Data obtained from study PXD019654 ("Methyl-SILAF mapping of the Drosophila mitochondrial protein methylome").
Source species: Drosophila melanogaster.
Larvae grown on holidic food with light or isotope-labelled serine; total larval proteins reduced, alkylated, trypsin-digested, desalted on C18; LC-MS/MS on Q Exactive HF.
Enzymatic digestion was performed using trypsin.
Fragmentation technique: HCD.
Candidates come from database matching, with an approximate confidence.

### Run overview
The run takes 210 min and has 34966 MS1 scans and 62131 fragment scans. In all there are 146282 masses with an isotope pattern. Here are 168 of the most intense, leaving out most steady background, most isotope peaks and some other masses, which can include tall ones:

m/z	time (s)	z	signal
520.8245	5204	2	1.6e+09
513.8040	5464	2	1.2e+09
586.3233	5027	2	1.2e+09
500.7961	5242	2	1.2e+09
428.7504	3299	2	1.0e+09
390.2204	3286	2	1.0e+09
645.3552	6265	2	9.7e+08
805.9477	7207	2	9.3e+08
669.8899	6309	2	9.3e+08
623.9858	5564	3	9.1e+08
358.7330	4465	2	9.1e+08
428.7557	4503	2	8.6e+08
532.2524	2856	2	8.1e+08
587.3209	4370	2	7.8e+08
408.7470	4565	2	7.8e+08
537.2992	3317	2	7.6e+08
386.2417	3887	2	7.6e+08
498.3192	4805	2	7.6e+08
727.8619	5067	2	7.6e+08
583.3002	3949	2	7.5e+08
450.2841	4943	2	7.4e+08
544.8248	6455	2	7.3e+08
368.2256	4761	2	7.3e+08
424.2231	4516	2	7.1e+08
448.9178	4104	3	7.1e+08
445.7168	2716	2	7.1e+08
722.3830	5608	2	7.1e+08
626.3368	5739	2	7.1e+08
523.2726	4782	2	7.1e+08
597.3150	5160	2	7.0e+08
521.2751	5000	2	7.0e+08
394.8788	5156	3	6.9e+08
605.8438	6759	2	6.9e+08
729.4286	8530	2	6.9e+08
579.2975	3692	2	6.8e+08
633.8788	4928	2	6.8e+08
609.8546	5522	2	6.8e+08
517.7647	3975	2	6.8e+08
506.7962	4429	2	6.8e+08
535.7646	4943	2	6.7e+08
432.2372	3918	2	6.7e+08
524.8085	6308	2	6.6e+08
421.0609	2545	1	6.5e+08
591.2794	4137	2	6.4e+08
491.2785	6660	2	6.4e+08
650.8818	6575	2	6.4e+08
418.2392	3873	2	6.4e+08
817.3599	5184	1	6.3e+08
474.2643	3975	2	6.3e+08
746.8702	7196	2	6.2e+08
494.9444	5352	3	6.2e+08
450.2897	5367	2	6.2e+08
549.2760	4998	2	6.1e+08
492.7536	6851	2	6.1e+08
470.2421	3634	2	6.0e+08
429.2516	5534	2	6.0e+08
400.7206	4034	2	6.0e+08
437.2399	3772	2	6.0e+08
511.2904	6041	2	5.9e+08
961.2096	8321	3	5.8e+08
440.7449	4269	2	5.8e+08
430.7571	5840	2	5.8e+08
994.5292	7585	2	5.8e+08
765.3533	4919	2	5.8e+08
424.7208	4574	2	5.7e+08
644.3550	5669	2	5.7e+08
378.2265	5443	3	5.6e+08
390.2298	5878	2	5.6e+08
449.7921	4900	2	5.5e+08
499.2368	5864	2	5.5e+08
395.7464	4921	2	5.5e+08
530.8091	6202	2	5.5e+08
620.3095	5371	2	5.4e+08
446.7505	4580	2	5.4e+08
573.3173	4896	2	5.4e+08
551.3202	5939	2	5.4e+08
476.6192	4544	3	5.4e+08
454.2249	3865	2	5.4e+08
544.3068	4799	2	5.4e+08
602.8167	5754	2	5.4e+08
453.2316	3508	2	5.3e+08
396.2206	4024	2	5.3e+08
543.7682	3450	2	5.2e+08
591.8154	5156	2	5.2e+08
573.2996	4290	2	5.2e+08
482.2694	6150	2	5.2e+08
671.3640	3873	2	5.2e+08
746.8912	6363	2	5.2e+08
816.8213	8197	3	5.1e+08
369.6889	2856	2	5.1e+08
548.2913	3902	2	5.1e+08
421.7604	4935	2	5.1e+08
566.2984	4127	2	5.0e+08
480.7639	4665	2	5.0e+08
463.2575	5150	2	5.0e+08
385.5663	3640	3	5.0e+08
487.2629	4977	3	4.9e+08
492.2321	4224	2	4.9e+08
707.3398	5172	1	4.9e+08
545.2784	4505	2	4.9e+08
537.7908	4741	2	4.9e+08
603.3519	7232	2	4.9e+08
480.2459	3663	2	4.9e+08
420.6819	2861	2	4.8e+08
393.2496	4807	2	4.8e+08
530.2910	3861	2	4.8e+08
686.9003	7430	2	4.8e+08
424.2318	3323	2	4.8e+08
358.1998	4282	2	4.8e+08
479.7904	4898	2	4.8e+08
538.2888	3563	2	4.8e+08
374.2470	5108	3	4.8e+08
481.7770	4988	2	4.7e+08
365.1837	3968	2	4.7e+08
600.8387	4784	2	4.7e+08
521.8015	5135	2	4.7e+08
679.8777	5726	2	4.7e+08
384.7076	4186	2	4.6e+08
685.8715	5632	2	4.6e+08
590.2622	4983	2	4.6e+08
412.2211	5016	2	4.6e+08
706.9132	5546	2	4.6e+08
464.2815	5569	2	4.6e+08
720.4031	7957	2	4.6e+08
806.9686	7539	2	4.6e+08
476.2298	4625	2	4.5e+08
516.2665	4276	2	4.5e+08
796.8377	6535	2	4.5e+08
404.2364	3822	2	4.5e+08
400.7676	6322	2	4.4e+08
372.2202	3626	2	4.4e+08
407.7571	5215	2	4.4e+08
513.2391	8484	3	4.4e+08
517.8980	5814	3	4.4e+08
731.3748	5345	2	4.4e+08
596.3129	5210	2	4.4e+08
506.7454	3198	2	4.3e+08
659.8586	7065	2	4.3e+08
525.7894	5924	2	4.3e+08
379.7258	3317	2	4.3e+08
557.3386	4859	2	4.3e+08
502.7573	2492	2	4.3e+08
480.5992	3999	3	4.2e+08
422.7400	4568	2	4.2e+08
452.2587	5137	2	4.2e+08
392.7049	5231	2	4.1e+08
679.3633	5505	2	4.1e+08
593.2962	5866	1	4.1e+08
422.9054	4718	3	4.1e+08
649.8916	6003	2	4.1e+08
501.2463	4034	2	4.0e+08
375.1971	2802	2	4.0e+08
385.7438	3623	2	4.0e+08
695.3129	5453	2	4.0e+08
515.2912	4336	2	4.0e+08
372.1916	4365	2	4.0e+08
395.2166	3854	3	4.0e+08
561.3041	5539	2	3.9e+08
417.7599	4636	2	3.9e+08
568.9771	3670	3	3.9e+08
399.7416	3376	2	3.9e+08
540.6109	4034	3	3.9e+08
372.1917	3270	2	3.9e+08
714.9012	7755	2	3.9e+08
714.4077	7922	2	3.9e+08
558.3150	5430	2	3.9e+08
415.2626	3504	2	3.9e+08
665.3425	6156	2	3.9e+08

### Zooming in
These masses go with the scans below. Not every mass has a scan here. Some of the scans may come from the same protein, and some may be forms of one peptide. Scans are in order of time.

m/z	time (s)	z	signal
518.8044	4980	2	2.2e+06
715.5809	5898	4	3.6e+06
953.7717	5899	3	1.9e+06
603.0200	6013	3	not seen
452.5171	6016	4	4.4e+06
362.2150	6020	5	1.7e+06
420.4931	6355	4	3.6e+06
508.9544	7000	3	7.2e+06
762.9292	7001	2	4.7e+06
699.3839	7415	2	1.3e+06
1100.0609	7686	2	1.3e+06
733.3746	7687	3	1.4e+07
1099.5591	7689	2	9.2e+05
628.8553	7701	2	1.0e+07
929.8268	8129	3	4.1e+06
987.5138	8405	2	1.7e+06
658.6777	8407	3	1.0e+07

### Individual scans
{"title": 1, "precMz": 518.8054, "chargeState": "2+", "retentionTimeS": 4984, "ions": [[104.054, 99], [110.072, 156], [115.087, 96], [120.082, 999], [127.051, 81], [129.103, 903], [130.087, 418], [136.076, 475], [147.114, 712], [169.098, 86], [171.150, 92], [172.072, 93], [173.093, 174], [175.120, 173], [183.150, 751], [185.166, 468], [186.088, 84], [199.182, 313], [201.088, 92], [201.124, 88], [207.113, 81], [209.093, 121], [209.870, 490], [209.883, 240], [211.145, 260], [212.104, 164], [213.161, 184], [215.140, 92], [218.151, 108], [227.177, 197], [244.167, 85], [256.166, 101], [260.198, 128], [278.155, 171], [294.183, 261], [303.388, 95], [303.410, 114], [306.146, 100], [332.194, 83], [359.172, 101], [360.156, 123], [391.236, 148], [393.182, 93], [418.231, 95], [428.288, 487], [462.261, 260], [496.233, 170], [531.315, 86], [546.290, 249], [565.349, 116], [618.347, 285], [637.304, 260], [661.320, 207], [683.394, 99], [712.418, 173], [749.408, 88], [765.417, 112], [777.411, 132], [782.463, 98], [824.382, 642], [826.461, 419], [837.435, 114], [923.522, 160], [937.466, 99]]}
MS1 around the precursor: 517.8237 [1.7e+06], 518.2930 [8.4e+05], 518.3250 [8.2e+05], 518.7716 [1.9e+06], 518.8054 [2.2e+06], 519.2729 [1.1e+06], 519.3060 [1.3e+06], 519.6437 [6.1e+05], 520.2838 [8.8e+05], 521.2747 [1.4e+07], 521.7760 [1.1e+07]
Best hit: LPNFHPALK
Certainty: 0.99
Next best: none
Protein: RH49330p (Sccpdh2, Q9VG81)
Explained peaks: 110.072 = Imm-H | 120.082 = Imm-F | 129.103 = y(1)-18 | 130.087 = y(1)-17 | 147.114 = y(1) | 183.150 = a(2) | 211.145 = b(2) | 260.198 = y(2) | 359.172 = internal PNF | 428.288 = y(4) | 462.261 = y(8)^2+ | 496.233 = internal PNFH | 565.349 = y(5) | 712.418 = y(6) | 749.408 = a(7) | 777.411 = b(7) | 826.461 = y(7) | 923.522 = y(8)
Likely interfering peptide: EAAFSLAEAK (2+), giving 201.088 = b(2) | 218.151 = y(2) | 418.231 = y(4) | 531.315 = y(5) | 618.347 = y(6) | 765.417 = y(7)

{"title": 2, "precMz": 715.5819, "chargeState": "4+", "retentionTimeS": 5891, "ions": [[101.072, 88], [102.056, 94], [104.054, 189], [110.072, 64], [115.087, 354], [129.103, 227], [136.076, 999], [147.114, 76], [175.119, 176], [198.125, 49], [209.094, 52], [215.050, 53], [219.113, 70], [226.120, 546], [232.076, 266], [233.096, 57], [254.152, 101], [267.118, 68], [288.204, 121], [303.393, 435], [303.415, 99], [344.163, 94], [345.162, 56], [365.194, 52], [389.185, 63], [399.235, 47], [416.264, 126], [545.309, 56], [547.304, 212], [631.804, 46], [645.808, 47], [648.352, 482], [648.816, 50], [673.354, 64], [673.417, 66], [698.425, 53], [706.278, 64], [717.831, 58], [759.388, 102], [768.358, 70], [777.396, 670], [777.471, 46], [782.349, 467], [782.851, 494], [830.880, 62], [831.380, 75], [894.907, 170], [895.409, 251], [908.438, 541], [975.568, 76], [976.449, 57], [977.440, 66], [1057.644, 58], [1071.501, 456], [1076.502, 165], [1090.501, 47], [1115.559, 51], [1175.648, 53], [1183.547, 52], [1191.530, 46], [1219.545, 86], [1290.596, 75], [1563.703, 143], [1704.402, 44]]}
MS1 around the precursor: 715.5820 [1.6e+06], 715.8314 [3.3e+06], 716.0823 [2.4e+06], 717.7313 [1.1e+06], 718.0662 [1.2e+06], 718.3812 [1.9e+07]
Best hit: AC[Carbamidomethyl]IEAGTHHVDVSGEPQYMETMQLR
Certainty: 0.99
Next best: none
Protein: RH49330p (Sccpdh2, Q9VG81)
Explained peaks: 101.072 = Imm-Q | 102.056 = Imm-E | 104.054 = Imm-M | 110.072 = Imm-H | 136.076 = Imm-Y | 175.119 = y(1) | 198.125 = internal PQ-28 | 226.120 = internal PQ | 232.076 = b(2) | 233.096 = internal TM | 288.204 = y(2) | 345.162 = b(3) | 389.185 = internal PQY | 399.235 = y(3)-17 | 416.264 = y(3) | 547.304 = y(4) | 645.808 = b(12)^2+ | 648.352 = y(5) | 648.816 = y(10)^2+ | 717.831 = b(14)^2+ | 759.388 = y(6)-18 | 777.396 = y(6) | 782.349 = b(15)^2+ | 782.851 = b(15)^2+ isotope | 830.880 = b(16)^2+ | 831.380 = b(16)^2+ isotope | 894.907 = b(17)^2+ | 895.409 = b(17)^2+ isotope | 908.438 = y(7) | 976.449 = b(18)^2+ | 977.440 = b(9) | 1071.501 = y(8) | 1076.502 = b(10) | 1191.530 = b(11) | 1290.596 = b(12) | 1563.703 = b(15)

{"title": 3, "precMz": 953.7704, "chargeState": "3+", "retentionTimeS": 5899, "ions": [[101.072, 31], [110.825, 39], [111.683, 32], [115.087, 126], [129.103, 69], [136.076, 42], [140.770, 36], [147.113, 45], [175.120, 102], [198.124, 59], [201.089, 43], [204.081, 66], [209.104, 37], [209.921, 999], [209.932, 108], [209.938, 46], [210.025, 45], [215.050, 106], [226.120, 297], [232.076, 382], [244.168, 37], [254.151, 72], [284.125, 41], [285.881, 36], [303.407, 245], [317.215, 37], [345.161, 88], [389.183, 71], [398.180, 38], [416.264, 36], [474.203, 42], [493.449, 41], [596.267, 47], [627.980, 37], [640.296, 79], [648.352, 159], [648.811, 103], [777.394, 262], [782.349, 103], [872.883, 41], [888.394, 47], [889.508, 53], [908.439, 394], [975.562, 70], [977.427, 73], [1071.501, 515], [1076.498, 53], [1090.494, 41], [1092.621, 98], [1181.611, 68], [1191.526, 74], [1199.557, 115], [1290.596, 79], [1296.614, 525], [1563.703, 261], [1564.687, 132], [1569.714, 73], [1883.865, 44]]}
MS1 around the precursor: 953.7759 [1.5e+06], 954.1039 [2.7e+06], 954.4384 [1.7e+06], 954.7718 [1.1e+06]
Same neutral mass as scan 2, in a different charge state and at about the same time. Shared peaks include scan 2's b(15)^2+, y(1), y(3), y(5), y(6), y(7), y(8) and y(10)^2+.
Best hit: AC[Carbamidomethyl]IEAGTHHVDVSGEPQYMETMQLR
Certainty: 0.99
Next best: none
Protein: RH49330p (Sccpdh2, Q9VG81)
Explained peaks: 101.072 = Imm-Q | 136.076 = Imm-Y | 175.120 = y(1) | 198.124 = internal PQ-28 | 201.089 = internal EA | 204.081 = a(2) | 226.120 = internal PQ | 232.076 = b(2) | 284.125 = internal GEP | 345.161 = b(3) | 389.183 = internal PQY | 416.264 = y(3) | 474.203 = b(4) | 596.267 = b(11)^2+ | 640.296 = y(10)-17^2+ | 648.352 = y(5) | 648.811 = y(10)^2+ | 777.394 = y(6) | 782.349 = b(15)^2+ | 908.439 = y(7) | 977.427 = b(9) | 1071.501 = y(8) | 1076.498 = b(10) | 1191.526 = b(11) | 1199.557 = y(9) | 1290.596 = b(12) | 1296.614 = y(10) | 1563.703 = b(15) | 1569.714 = y(13)

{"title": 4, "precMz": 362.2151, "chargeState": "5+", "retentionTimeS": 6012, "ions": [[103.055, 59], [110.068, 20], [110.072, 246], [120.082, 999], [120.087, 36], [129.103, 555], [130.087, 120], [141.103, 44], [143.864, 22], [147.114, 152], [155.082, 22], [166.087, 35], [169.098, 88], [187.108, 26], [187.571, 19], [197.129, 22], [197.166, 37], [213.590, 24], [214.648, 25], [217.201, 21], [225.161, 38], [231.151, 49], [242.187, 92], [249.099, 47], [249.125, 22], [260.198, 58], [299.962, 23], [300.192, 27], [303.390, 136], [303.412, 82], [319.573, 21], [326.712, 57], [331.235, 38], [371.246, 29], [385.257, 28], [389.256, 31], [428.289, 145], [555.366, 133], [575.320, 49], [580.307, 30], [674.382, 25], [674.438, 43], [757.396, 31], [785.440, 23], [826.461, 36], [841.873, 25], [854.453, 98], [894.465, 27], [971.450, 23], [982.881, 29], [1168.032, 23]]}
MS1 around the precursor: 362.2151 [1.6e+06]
Relative to scan 1, this peptide measures about 770.44 Da heavier. Recurring here: scan 1's y(1), y(2), y(4) and y(7).
Best hit: KLFPERLPNFHPALK
Certainty: 0.99
Next best: none
Protein: RH49330p (Sccpdh2, Q9VG81)
Explained peaks: 110.072 = Imm-H | 120.082 = Imm-F | 129.103 = y(1)-18 | 130.087 = y(1)-17 | 141.103 = internal PA-28 | 147.114 = y(1) | 169.098 = internal PA | 214.648 = y(4)^2+ | 225.161 = b(2)-17 | 242.187 = b(2) | 260.198 = y(2) | 331.235 = y(3) | 371.246 = b(3)-18 | 389.256 = b(3) | 428.289 = y(4) | 826.461 = y(7)

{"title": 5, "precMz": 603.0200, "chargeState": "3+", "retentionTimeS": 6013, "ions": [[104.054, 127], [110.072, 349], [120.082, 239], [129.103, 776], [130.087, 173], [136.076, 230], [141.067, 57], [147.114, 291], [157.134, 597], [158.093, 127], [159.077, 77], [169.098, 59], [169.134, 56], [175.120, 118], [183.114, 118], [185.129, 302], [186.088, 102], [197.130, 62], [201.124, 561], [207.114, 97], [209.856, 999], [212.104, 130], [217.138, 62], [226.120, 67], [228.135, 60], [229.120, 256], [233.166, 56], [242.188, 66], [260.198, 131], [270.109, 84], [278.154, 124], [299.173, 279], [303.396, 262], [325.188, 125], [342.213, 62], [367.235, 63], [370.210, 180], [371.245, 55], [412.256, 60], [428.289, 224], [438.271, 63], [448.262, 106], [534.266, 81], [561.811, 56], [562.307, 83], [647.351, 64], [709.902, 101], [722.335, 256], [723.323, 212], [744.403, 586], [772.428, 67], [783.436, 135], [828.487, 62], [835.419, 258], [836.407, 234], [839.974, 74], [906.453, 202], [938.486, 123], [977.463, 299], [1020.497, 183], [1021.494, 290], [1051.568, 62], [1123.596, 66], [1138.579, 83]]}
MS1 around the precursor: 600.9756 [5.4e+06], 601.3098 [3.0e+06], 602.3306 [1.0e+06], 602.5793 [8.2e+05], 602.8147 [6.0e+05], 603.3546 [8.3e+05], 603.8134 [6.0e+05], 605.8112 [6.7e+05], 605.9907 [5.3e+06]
The same neutral mass as scan 4, at another charge and at about the same time. Recurring here: that scan's b(2), y(1), y(2) and y(4).
Best hit: KLFPERLPNFHPALK
Certainty: 0.90
Next best: none
Protein: RH49330p (Sccpdh2, Q9VG81)
Explained peaks: 110.072 = Imm-H | 120.082 = Imm-F | 129.103 = y(1)-18 | 130.087 = y(1)-17 | 147.114 = y(1) | 242.188 = b(2) | 260.198 = y(2) | 299.173 = b(5)-18^2+ | 371.245 = b(3)-18 | 428.289 = y(4) | 709.902 = y(12)^2+ | 783.436 = y(13)^2+ | 839.974 = y(14)^2+
Likely interfering peptide: LDTSKLNVNGGAIALGHPLGASGSR (4+), giving 175.120 = y(1) | 229.120 = b(2) | 534.266 = y(6) | 647.351 = y(7) | 744.403 = y(8) | 772.428 = b(7) | 938.486 = y(10) | 1051.568 = y(11)

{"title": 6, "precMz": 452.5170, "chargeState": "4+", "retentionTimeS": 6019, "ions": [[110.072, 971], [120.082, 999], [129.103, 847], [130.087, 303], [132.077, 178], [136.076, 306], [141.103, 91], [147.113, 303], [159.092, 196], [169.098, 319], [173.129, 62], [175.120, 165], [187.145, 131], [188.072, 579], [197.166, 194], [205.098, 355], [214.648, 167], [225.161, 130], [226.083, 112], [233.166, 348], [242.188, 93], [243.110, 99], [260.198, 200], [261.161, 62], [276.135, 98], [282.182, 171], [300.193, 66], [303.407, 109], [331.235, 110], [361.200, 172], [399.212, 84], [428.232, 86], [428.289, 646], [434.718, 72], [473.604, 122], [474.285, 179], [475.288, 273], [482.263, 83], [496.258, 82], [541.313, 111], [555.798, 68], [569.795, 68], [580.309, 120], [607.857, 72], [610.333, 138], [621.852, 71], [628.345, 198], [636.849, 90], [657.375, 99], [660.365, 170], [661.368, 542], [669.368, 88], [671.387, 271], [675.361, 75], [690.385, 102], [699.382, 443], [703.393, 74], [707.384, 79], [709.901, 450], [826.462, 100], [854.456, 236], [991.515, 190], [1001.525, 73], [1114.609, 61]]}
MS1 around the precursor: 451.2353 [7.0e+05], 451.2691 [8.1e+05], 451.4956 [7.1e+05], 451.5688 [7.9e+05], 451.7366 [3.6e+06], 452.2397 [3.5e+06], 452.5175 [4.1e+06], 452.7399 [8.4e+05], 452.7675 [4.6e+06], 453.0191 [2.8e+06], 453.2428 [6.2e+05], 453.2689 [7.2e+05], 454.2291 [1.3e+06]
The same neutral mass as scan 4, at another charge and at about the same time. The peaks in common include scan 4's b(2), y(1), y(2), y(3), y(4), y(4)^2+ and y(7).
Best hit: KLFPERLPNFHPALK
Certainty: 0.99
Next best: none
Protein: RH49330p (Sccpdh2, Q9VG81)
Explained peaks: 110.072 = Imm-H | 120.082 = Imm-F | 129.103 = y(1)-18 | 130.087 = y(1)-17 | 147.113 = y(1) | 214.648 = y(4)^2+ | 225.161 = b(2)-17 | 242.188 = b(2) | 260.198 = y(2) | 282.182 = internal PAL | 331.235 = y(3) | 428.289 = y(4) | 473.604 = y(12)^3+ | 621.852 = b(10)^2+ | 690.385 = b(11)^2+ | 707.384 = internal PERLPN | 709.901 = y(12)^2+ | 826.462 = y(7)

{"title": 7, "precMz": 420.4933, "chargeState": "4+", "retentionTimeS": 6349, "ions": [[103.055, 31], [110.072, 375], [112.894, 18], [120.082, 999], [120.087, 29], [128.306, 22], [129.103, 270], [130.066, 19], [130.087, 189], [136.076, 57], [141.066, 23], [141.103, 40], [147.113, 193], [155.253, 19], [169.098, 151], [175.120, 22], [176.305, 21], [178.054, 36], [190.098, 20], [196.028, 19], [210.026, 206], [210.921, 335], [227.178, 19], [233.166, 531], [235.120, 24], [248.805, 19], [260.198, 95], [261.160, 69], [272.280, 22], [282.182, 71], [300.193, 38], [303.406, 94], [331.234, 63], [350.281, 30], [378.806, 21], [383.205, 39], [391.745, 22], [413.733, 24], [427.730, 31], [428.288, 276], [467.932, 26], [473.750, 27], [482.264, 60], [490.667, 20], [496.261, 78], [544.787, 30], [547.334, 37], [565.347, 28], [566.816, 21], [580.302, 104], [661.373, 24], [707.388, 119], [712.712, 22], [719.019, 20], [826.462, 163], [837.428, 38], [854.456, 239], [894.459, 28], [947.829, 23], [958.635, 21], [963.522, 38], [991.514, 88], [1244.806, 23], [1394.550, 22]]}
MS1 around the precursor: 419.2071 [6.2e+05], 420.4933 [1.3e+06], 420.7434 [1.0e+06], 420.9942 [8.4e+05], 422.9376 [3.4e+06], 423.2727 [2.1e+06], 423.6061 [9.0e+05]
Compared with scan 5, this peptide measures about 128.09 Da lighter. Shared peaks include that scan's y(1), y(2) and y(4).
Best hit: LFPERLPNFHPALK
Certainty: 0.99
Next best: none
Protein: RH49330p (Sccpdh2, Q9VG81)
Explained peaks: 110.072 = Imm-H | 120.082 = Imm-F | 129.103 = y(1)-18 | 130.087 = y(1)-17 | 141.103 = internal PA-28 | 147.113 = y(1) | 169.098 = internal PA | 233.166 = a(2) | 235.120 = internal HP | 260.198 = y(2) | 261.160 = b(2) | 282.182 = internal PAL | 331.234 = y(3) | 383.205 = internal PER | 413.733 = y(7)^2+ | 428.288 = y(4) | 565.347 = y(5) | 661.373 = y(11)^2+ | 707.388 = internal PERLPN | 826.462 = y(7)

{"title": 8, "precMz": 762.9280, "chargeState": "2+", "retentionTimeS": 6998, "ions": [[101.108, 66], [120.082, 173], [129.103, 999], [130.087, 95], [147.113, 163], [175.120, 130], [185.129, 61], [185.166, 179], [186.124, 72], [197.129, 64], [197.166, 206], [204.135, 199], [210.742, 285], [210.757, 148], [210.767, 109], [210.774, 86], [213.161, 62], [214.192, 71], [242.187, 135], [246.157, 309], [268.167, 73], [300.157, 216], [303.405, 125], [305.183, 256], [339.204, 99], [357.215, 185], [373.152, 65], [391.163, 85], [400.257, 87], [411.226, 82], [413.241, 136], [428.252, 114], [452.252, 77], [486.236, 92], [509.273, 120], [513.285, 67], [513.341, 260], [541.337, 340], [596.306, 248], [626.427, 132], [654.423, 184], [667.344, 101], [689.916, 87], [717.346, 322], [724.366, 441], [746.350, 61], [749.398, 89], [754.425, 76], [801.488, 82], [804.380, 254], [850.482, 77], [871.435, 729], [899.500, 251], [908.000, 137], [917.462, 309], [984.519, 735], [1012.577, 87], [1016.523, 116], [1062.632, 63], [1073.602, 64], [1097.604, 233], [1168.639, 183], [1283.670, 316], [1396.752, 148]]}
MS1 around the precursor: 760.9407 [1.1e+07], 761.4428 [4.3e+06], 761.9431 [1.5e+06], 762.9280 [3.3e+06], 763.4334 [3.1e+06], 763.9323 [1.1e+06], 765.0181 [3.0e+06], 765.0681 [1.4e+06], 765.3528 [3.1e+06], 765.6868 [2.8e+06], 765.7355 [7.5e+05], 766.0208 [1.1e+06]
Best hit: KLDAIIFGASGFTGK
Certainty: 0.99
Next best: none
Protein: RH49330p (Sccpdh2, Q9VG81)
Explained peaks: 101.108 = a(1) | 120.082 = Imm-F | 129.103 = y(1)-18 | 130.087 = y(1)-17 | 147.113 = y(1) | 185.129 = internal AI | 186.124 = y(2)-18 | 204.135 = y(2) | 214.192 = a(2) | 242.187 = b(2) | 300.157 = internal LDA | 305.183 = y(3) | 339.204 = b(3)-18 | 357.215 = b(3) | 400.257 = a(4) | 411.226 = b(4)-17 | 413.241 = internal LDAI | 428.252 = b(4) | 452.252 = y(4) | 509.273 = y(5) | 513.341 = a(5) | 541.337 = b(5) | 596.306 = y(6) | 626.427 = a(6) | 654.423 = b(6) | 667.344 = y(7) | 724.366 = y(8) | 801.488 = b(7) | 871.435 = y(9) | 984.519 = y(10) | 1073.602 = b(11) | 1097.604 = y(11) | 1168.639 = y(12) | 1283.670 = y(13) | 1396.752 = y(14)

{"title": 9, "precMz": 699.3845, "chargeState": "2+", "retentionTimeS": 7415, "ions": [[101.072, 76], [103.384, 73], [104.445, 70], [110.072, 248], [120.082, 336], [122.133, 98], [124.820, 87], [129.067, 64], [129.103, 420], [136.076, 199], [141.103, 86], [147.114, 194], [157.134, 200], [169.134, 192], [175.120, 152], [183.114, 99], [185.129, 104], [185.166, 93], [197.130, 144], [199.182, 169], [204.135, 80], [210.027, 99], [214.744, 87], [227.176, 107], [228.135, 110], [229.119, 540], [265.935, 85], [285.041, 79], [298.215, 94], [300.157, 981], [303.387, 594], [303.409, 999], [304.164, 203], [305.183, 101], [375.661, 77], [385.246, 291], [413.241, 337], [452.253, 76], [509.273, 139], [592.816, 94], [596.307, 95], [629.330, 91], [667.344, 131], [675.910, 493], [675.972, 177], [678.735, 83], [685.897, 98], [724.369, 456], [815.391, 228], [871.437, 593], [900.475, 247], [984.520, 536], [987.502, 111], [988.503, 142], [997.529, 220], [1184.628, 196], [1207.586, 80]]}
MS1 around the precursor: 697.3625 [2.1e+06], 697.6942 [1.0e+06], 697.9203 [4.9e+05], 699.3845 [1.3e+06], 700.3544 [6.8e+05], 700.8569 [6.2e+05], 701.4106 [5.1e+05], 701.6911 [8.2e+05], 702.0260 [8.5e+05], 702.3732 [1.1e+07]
Best hit: LDAIIFGASGFTGK selected as M+1
Certainty: 0.99
Next best: none
Protein: RH49330p (Sccpdh2, Q9VG81)
Explained peaks: 120.082 = Imm-F | 129.103 = y(1)-18 | 147.114 = y(1) | 204.135 = y(2) | 229.119 = b(2) | 298.215 = internal AII | 300.157 = b(3) | 305.183 = y(3) | 385.246 = a(4) | 413.241 = b(4) | 452.253 = y(4) | 509.273 = y(5) | 596.307 = y(6) | 667.344 = y(7) | 724.369 = y(8) | 871.437 = y(9) | 984.520 = y(10)

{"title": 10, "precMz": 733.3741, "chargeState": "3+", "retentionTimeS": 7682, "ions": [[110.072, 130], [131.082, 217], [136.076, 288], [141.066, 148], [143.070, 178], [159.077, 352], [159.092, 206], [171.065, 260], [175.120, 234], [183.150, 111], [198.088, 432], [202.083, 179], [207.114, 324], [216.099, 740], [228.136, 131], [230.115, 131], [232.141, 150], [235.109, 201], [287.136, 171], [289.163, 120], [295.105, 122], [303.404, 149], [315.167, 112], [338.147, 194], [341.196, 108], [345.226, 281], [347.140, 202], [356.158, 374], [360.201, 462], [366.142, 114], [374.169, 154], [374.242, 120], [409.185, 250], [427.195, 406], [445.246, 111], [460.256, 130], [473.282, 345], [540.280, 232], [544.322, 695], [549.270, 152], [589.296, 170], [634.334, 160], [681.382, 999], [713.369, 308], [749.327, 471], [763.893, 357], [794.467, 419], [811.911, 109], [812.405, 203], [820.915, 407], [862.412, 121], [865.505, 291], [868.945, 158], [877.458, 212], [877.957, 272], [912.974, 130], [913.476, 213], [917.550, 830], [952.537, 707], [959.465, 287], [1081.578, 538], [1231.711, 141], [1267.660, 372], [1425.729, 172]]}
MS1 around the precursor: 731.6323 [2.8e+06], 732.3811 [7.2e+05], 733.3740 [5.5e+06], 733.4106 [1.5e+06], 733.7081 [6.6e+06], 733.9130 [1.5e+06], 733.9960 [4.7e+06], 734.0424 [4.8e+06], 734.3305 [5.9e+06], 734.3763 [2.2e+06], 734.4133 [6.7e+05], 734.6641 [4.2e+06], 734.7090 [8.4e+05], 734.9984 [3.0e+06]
Best hit: GTGSAALNTGTWESAIHAIANR
Certainty: 0.99
Next best: none
Protein: RH49330p (Sccpdh2, Q9VG81)
Explained peaks: 110.072 = Imm-H | 131.082 = a(2) | 141.066 = b(2)-18 | 159.077 = b(2) | 159.092 = Imm-W | 175.120 = y(1) | 198.088 = b(3)-18 | 216.099 = b(3) | 228.136 = internal LN | 230.115 = internal SAA | 287.136 = internal GSAA | 289.163 = y(2) | 341.196 = y(6)^2+ | 356.158 = b(5)-18 | 360.201 = y(3) | 374.169 = b(5) | 427.195 = b(6)-18 | 473.282 = y(4) | 540.280 = b(7)-18 | 544.322 = y(5) | 634.334 = y(11)^2+ | 681.382 = y(6) | 713.369 = y(13)^2+ | 763.893 = y(14)^2+ | 794.467 = y(7) | 811.911 = y(15)-18^2+ | 820.915 = y(15)^2+ | 865.505 = y(8) | 868.945 = y(16)-17^2+ | 877.458 = y(16)^2+ | 877.957 = y(16)^2+ isotope | 912.974 = y(17)^2+ | 913.476 = y(17)^2+ isotope | 952.537 = y(9) | 1081.578 = y(10) | 1267.660 = y(11) | 1425.729 = y(13)

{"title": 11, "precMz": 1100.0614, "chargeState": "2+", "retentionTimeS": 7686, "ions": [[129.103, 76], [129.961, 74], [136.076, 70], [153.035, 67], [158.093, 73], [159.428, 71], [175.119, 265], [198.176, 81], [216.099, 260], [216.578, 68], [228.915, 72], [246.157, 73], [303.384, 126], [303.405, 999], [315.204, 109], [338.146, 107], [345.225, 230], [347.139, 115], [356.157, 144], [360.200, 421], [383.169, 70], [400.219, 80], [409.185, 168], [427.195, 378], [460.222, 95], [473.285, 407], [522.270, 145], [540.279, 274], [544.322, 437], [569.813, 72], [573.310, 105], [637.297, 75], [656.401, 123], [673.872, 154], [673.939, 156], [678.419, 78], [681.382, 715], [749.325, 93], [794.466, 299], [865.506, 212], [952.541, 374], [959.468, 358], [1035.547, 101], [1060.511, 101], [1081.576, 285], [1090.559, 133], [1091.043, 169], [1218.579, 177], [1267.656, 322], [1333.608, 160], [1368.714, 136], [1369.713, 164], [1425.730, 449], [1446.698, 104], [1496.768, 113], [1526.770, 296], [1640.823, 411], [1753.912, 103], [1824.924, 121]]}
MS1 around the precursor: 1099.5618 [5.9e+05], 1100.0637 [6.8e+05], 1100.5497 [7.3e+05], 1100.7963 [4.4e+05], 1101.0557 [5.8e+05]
Best hit: GTGSAALNTGTWESAIHAIANR selected as M+1
Certainty: 0.99
Next best: none
Protein: RH49330p (Sccpdh2, Q9VG81)
Explained peaks: 158.093 = y(1)-17 | 175.119 = y(1) | 216.099 = b(3) | 356.157 = b(5)-18 | 360.200 = y(3) | 400.219 = internal ALNT | 427.195 = b(6)-18 | 473.285 = y(4) | 540.279 = b(7)-18 | 544.322 = y(5) | 681.382 = y(6) | 794.466 = y(7) | 865.506 = y(8) | 952.541 = y(9) | 1081.576 = y(10) | 1090.559 = prec-18^2+ | 1091.043 = prec-17^2+ | 1267.656 = y(11) | 1333.608 = b(14) | 1368.714 = y(12) | 1369.713 = y(12) isotope | 1425.730 = y(13) | 1526.770 = y(14) | 1640.823 = y(15) | 1753.912 = y(16)

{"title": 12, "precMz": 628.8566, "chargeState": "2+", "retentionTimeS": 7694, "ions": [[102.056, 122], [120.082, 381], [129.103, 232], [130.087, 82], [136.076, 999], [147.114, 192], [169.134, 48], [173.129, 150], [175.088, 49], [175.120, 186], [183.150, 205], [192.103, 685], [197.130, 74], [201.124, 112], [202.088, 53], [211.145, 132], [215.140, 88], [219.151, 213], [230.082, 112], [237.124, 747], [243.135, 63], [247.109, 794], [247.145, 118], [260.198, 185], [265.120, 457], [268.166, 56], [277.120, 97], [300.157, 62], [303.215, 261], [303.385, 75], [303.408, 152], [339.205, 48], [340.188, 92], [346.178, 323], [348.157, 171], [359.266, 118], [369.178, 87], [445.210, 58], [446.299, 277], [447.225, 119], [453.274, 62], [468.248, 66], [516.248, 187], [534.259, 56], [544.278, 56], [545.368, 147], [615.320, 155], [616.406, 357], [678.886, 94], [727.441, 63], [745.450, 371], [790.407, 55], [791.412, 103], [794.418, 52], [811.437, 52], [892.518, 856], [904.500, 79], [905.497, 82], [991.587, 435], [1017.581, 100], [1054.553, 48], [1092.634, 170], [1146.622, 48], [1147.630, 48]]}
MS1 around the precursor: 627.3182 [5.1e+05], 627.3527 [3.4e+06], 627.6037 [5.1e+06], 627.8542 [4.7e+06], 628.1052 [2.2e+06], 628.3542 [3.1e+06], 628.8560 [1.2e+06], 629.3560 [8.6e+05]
Best hit: YTVFEAVSVLK selected as M+1
Certainty: 0.99
Next best: none
Protein: RH49330p (Sccpdh2, Q9VG81)
Explained peaks: 102.056 = Imm-E | 120.082 = Imm-F | 129.103 = y(1)-18 | 130.087 = y(1)-17 | 136.076 = Imm-Y | 147.114 = y(1) | 173.129 = internal TV-28 | 201.124 = internal TV | 219.151 = internal VF-28 | 237.124 = a(2) | 247.109 = b(2)-18 | 247.145 = internal VF | 260.198 = y(2) | 265.120 = b(2) | 277.120 = internal FE | 300.157 = internal EAV | 346.178 = b(3)-18 | 348.157 = internal FEA | 359.266 = y(3) | 446.299 = y(4) | 447.225 = internal VFEA | 545.368 = y(5) | 616.406 = y(6) | 727.441 = y(7)-18 | 745.450 = y(7) | 892.518 = y(8) | 991.587 = y(9) | 1092.634 = y(10)

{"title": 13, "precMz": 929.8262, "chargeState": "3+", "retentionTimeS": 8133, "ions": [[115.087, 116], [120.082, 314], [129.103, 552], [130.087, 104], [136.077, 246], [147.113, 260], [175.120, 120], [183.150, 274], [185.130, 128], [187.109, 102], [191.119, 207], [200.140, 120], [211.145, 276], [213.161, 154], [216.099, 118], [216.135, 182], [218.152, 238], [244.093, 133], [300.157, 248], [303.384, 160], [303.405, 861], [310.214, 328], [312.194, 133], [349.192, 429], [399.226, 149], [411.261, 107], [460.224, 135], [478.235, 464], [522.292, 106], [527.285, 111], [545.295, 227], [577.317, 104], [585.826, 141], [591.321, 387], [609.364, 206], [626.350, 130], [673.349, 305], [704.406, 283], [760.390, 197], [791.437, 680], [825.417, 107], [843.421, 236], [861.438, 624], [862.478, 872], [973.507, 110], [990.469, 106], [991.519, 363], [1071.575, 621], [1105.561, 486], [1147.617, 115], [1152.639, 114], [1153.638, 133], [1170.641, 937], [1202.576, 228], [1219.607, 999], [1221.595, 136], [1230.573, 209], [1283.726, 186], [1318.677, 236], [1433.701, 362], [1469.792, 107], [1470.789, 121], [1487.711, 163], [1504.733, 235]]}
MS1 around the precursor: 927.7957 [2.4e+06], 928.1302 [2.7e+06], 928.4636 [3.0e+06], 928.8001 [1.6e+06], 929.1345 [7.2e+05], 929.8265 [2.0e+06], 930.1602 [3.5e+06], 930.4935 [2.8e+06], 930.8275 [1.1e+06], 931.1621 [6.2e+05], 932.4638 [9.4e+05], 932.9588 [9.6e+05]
Best hit: SKTDLSQTPIVIADVNNEASLLEMAK
Certainty: 0.99
Next best: none
Protein: RH49330p (Sccpdh2, Q9VG81)
Explained peaks: 129.103 = y(1)-18 | 130.087 = y(1)-17 | 147.113 = y(1) | 183.150 = internal PI-28 | 185.130 = internal IA | 200.140 = y(2)-18 | 211.145 = internal PI | 213.161 = internal IV | 216.099 = internal SQ | 216.135 = b(2) | 218.152 = y(2) | 244.093 = internal NE | 300.157 = b(3)-17 | 310.214 = internal PIV | 312.194 = internal TPI | 349.192 = y(3) | 399.226 = internal VIAD | 411.261 = internal TPIV | 460.224 = y(4)-18 | 478.235 = y(4) | 527.285 = b(5)-18 | 545.295 = b(5) | 577.317 = b(11)-17^2+ | 585.826 = b(11)^2+ | 591.321 = y(5) | 609.364 = internal PIVIAD | 704.406 = y(6) | 760.390 = b(7) | 791.437 = y(7) | 843.421 = b(8)-18 | 861.438 = b(8) | 862.478 = y(8) | 973.507 = y(9)-18 | 991.519 = y(9) | 1071.575 = b(10) | 1105.561 = y(10) | 1152.639 = b(11)-18 | 1153.638 = b(11)-18 isotope | 1170.641 = b(11) | 1202.576 = y(11)-17 | 1219.607 = y(11) | 1283.726 = b(12) | 1318.677 = y(12) | 1433.701 = y(13) | 1469.792 = b(14) | 1470.789 = b(14) isotope | 1487.711 = y(14)-17 | 1504.733 = y(14)

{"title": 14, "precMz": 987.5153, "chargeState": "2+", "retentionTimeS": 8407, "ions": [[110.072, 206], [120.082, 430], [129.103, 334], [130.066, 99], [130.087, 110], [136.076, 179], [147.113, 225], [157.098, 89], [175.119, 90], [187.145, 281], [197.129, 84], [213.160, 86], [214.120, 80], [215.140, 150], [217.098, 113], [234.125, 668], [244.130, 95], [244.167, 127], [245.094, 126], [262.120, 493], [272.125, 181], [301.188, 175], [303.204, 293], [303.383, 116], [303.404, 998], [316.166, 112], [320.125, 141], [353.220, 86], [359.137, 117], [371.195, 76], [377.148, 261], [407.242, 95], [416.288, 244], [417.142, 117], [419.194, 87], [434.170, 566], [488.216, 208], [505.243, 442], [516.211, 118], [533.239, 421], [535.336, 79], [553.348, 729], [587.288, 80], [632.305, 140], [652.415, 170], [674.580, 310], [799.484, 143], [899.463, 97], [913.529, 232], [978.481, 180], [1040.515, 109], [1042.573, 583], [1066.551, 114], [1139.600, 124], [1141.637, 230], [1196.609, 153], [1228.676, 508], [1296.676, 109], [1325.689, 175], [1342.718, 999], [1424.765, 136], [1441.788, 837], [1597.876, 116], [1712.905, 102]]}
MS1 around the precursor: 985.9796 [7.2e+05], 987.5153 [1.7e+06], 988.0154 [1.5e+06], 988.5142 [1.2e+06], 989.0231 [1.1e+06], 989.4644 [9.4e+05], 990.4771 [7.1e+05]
Best hit: NFDGVVNSVENFVHLGVK
Certainty: 0.99
Next best: none
Protein: RH49330p (Sccpdh2, Q9VG81)
Explained peaks: 110.072 = Imm-H | 120.082 = Imm-F | 129.103 = y(1)-18 | 130.087 = y(1)-17 | 147.113 = y(1) | 157.098 = internal GV | 214.120 = internal VN | 234.125 = a(2) | 245.094 = b(2)-17 | 262.120 = b(2) | 272.125 = internal DGV | 303.204 = y(3) | 320.125 = internal FDG | 359.137 = b(3)-18 | 371.195 = internal DGVV | 377.148 = b(3) | 407.242 = internal VHLG | 416.288 = y(4) | 417.142 = b(4)-17 | 419.194 = internal FDGV | 434.170 = b(4) | 505.243 = a(5) | 516.211 = b(5)-17 | 533.239 = b(5) | 553.348 = y(5) | 632.305 = b(6) | 652.415 = y(6) | 799.484 = y(7) | 913.529 = y(8) | 1042.573 = y(9) | 1141.637 = y(10) | 1228.676 = y(11) | 1325.689 = y(12)-17 | 1342.718 = y(12) | 1424.765 = y(13)-17 | 1441.788 = y(13) | 1597.876 = y(15) | 1712.905 = y(16)

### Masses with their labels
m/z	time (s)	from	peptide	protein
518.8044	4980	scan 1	LPNFHPALK	Sccpdh2
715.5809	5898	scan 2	AC[Carbamidomethyl]IEAGTHHVDVSGEPQYMETMQLR	Sccpdh2
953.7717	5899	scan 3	AC[Carbamidomethyl]IEAGTHHVDVSGEPQYMETMQLR	Sccpdh2
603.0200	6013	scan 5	KLFPERLPNFHPALK	Sccpdh2
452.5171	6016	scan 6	KLFPERLPNFHPALK	Sccpdh2
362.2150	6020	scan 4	KLFPERLPNFHPALK	Sccpdh2
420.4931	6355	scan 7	LFPERLPNFHPALK	Sccpdh2
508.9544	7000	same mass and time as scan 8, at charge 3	KLDAIIFGASGFTGK	Sccpdh2
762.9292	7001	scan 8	KLDAIIFGASGFTGK	Sccpdh2
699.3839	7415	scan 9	LDAIIFGASGFTGK selected as M+1	Sccpdh2
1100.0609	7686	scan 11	GTGSAALNTGTWESAIHAIANR selected as M+1	Sccpdh2
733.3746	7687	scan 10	GTGSAALNTGTWESAIHAIANR	Sccpdh2
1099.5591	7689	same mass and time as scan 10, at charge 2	GTGSAALNTGTWESAIHAIANR	Sccpdh2
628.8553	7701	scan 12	YTVFEAVSVLK selected as M+1	Sccpdh2
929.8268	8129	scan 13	SKTDLSQTPIVIADVNNEASLLEMAK	Sccpdh2
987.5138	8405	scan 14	NFDGVVNSVENFVHLGVK	Sccpdh2
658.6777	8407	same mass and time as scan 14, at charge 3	NFDGVVNSVENFVHLGVK	Sccpdh2

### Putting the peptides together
- Scans 1, 2, 3, 4, 5, 6, 7, 8, 9, 10, 11, 12, 13 and 14: 10 peptides of RH49330p (Sccpdh2, Q9VG81). These scans cover residues 5-30, 55-80, 102-126, 159-176, 181-202 and 211-225 of its 431 residues.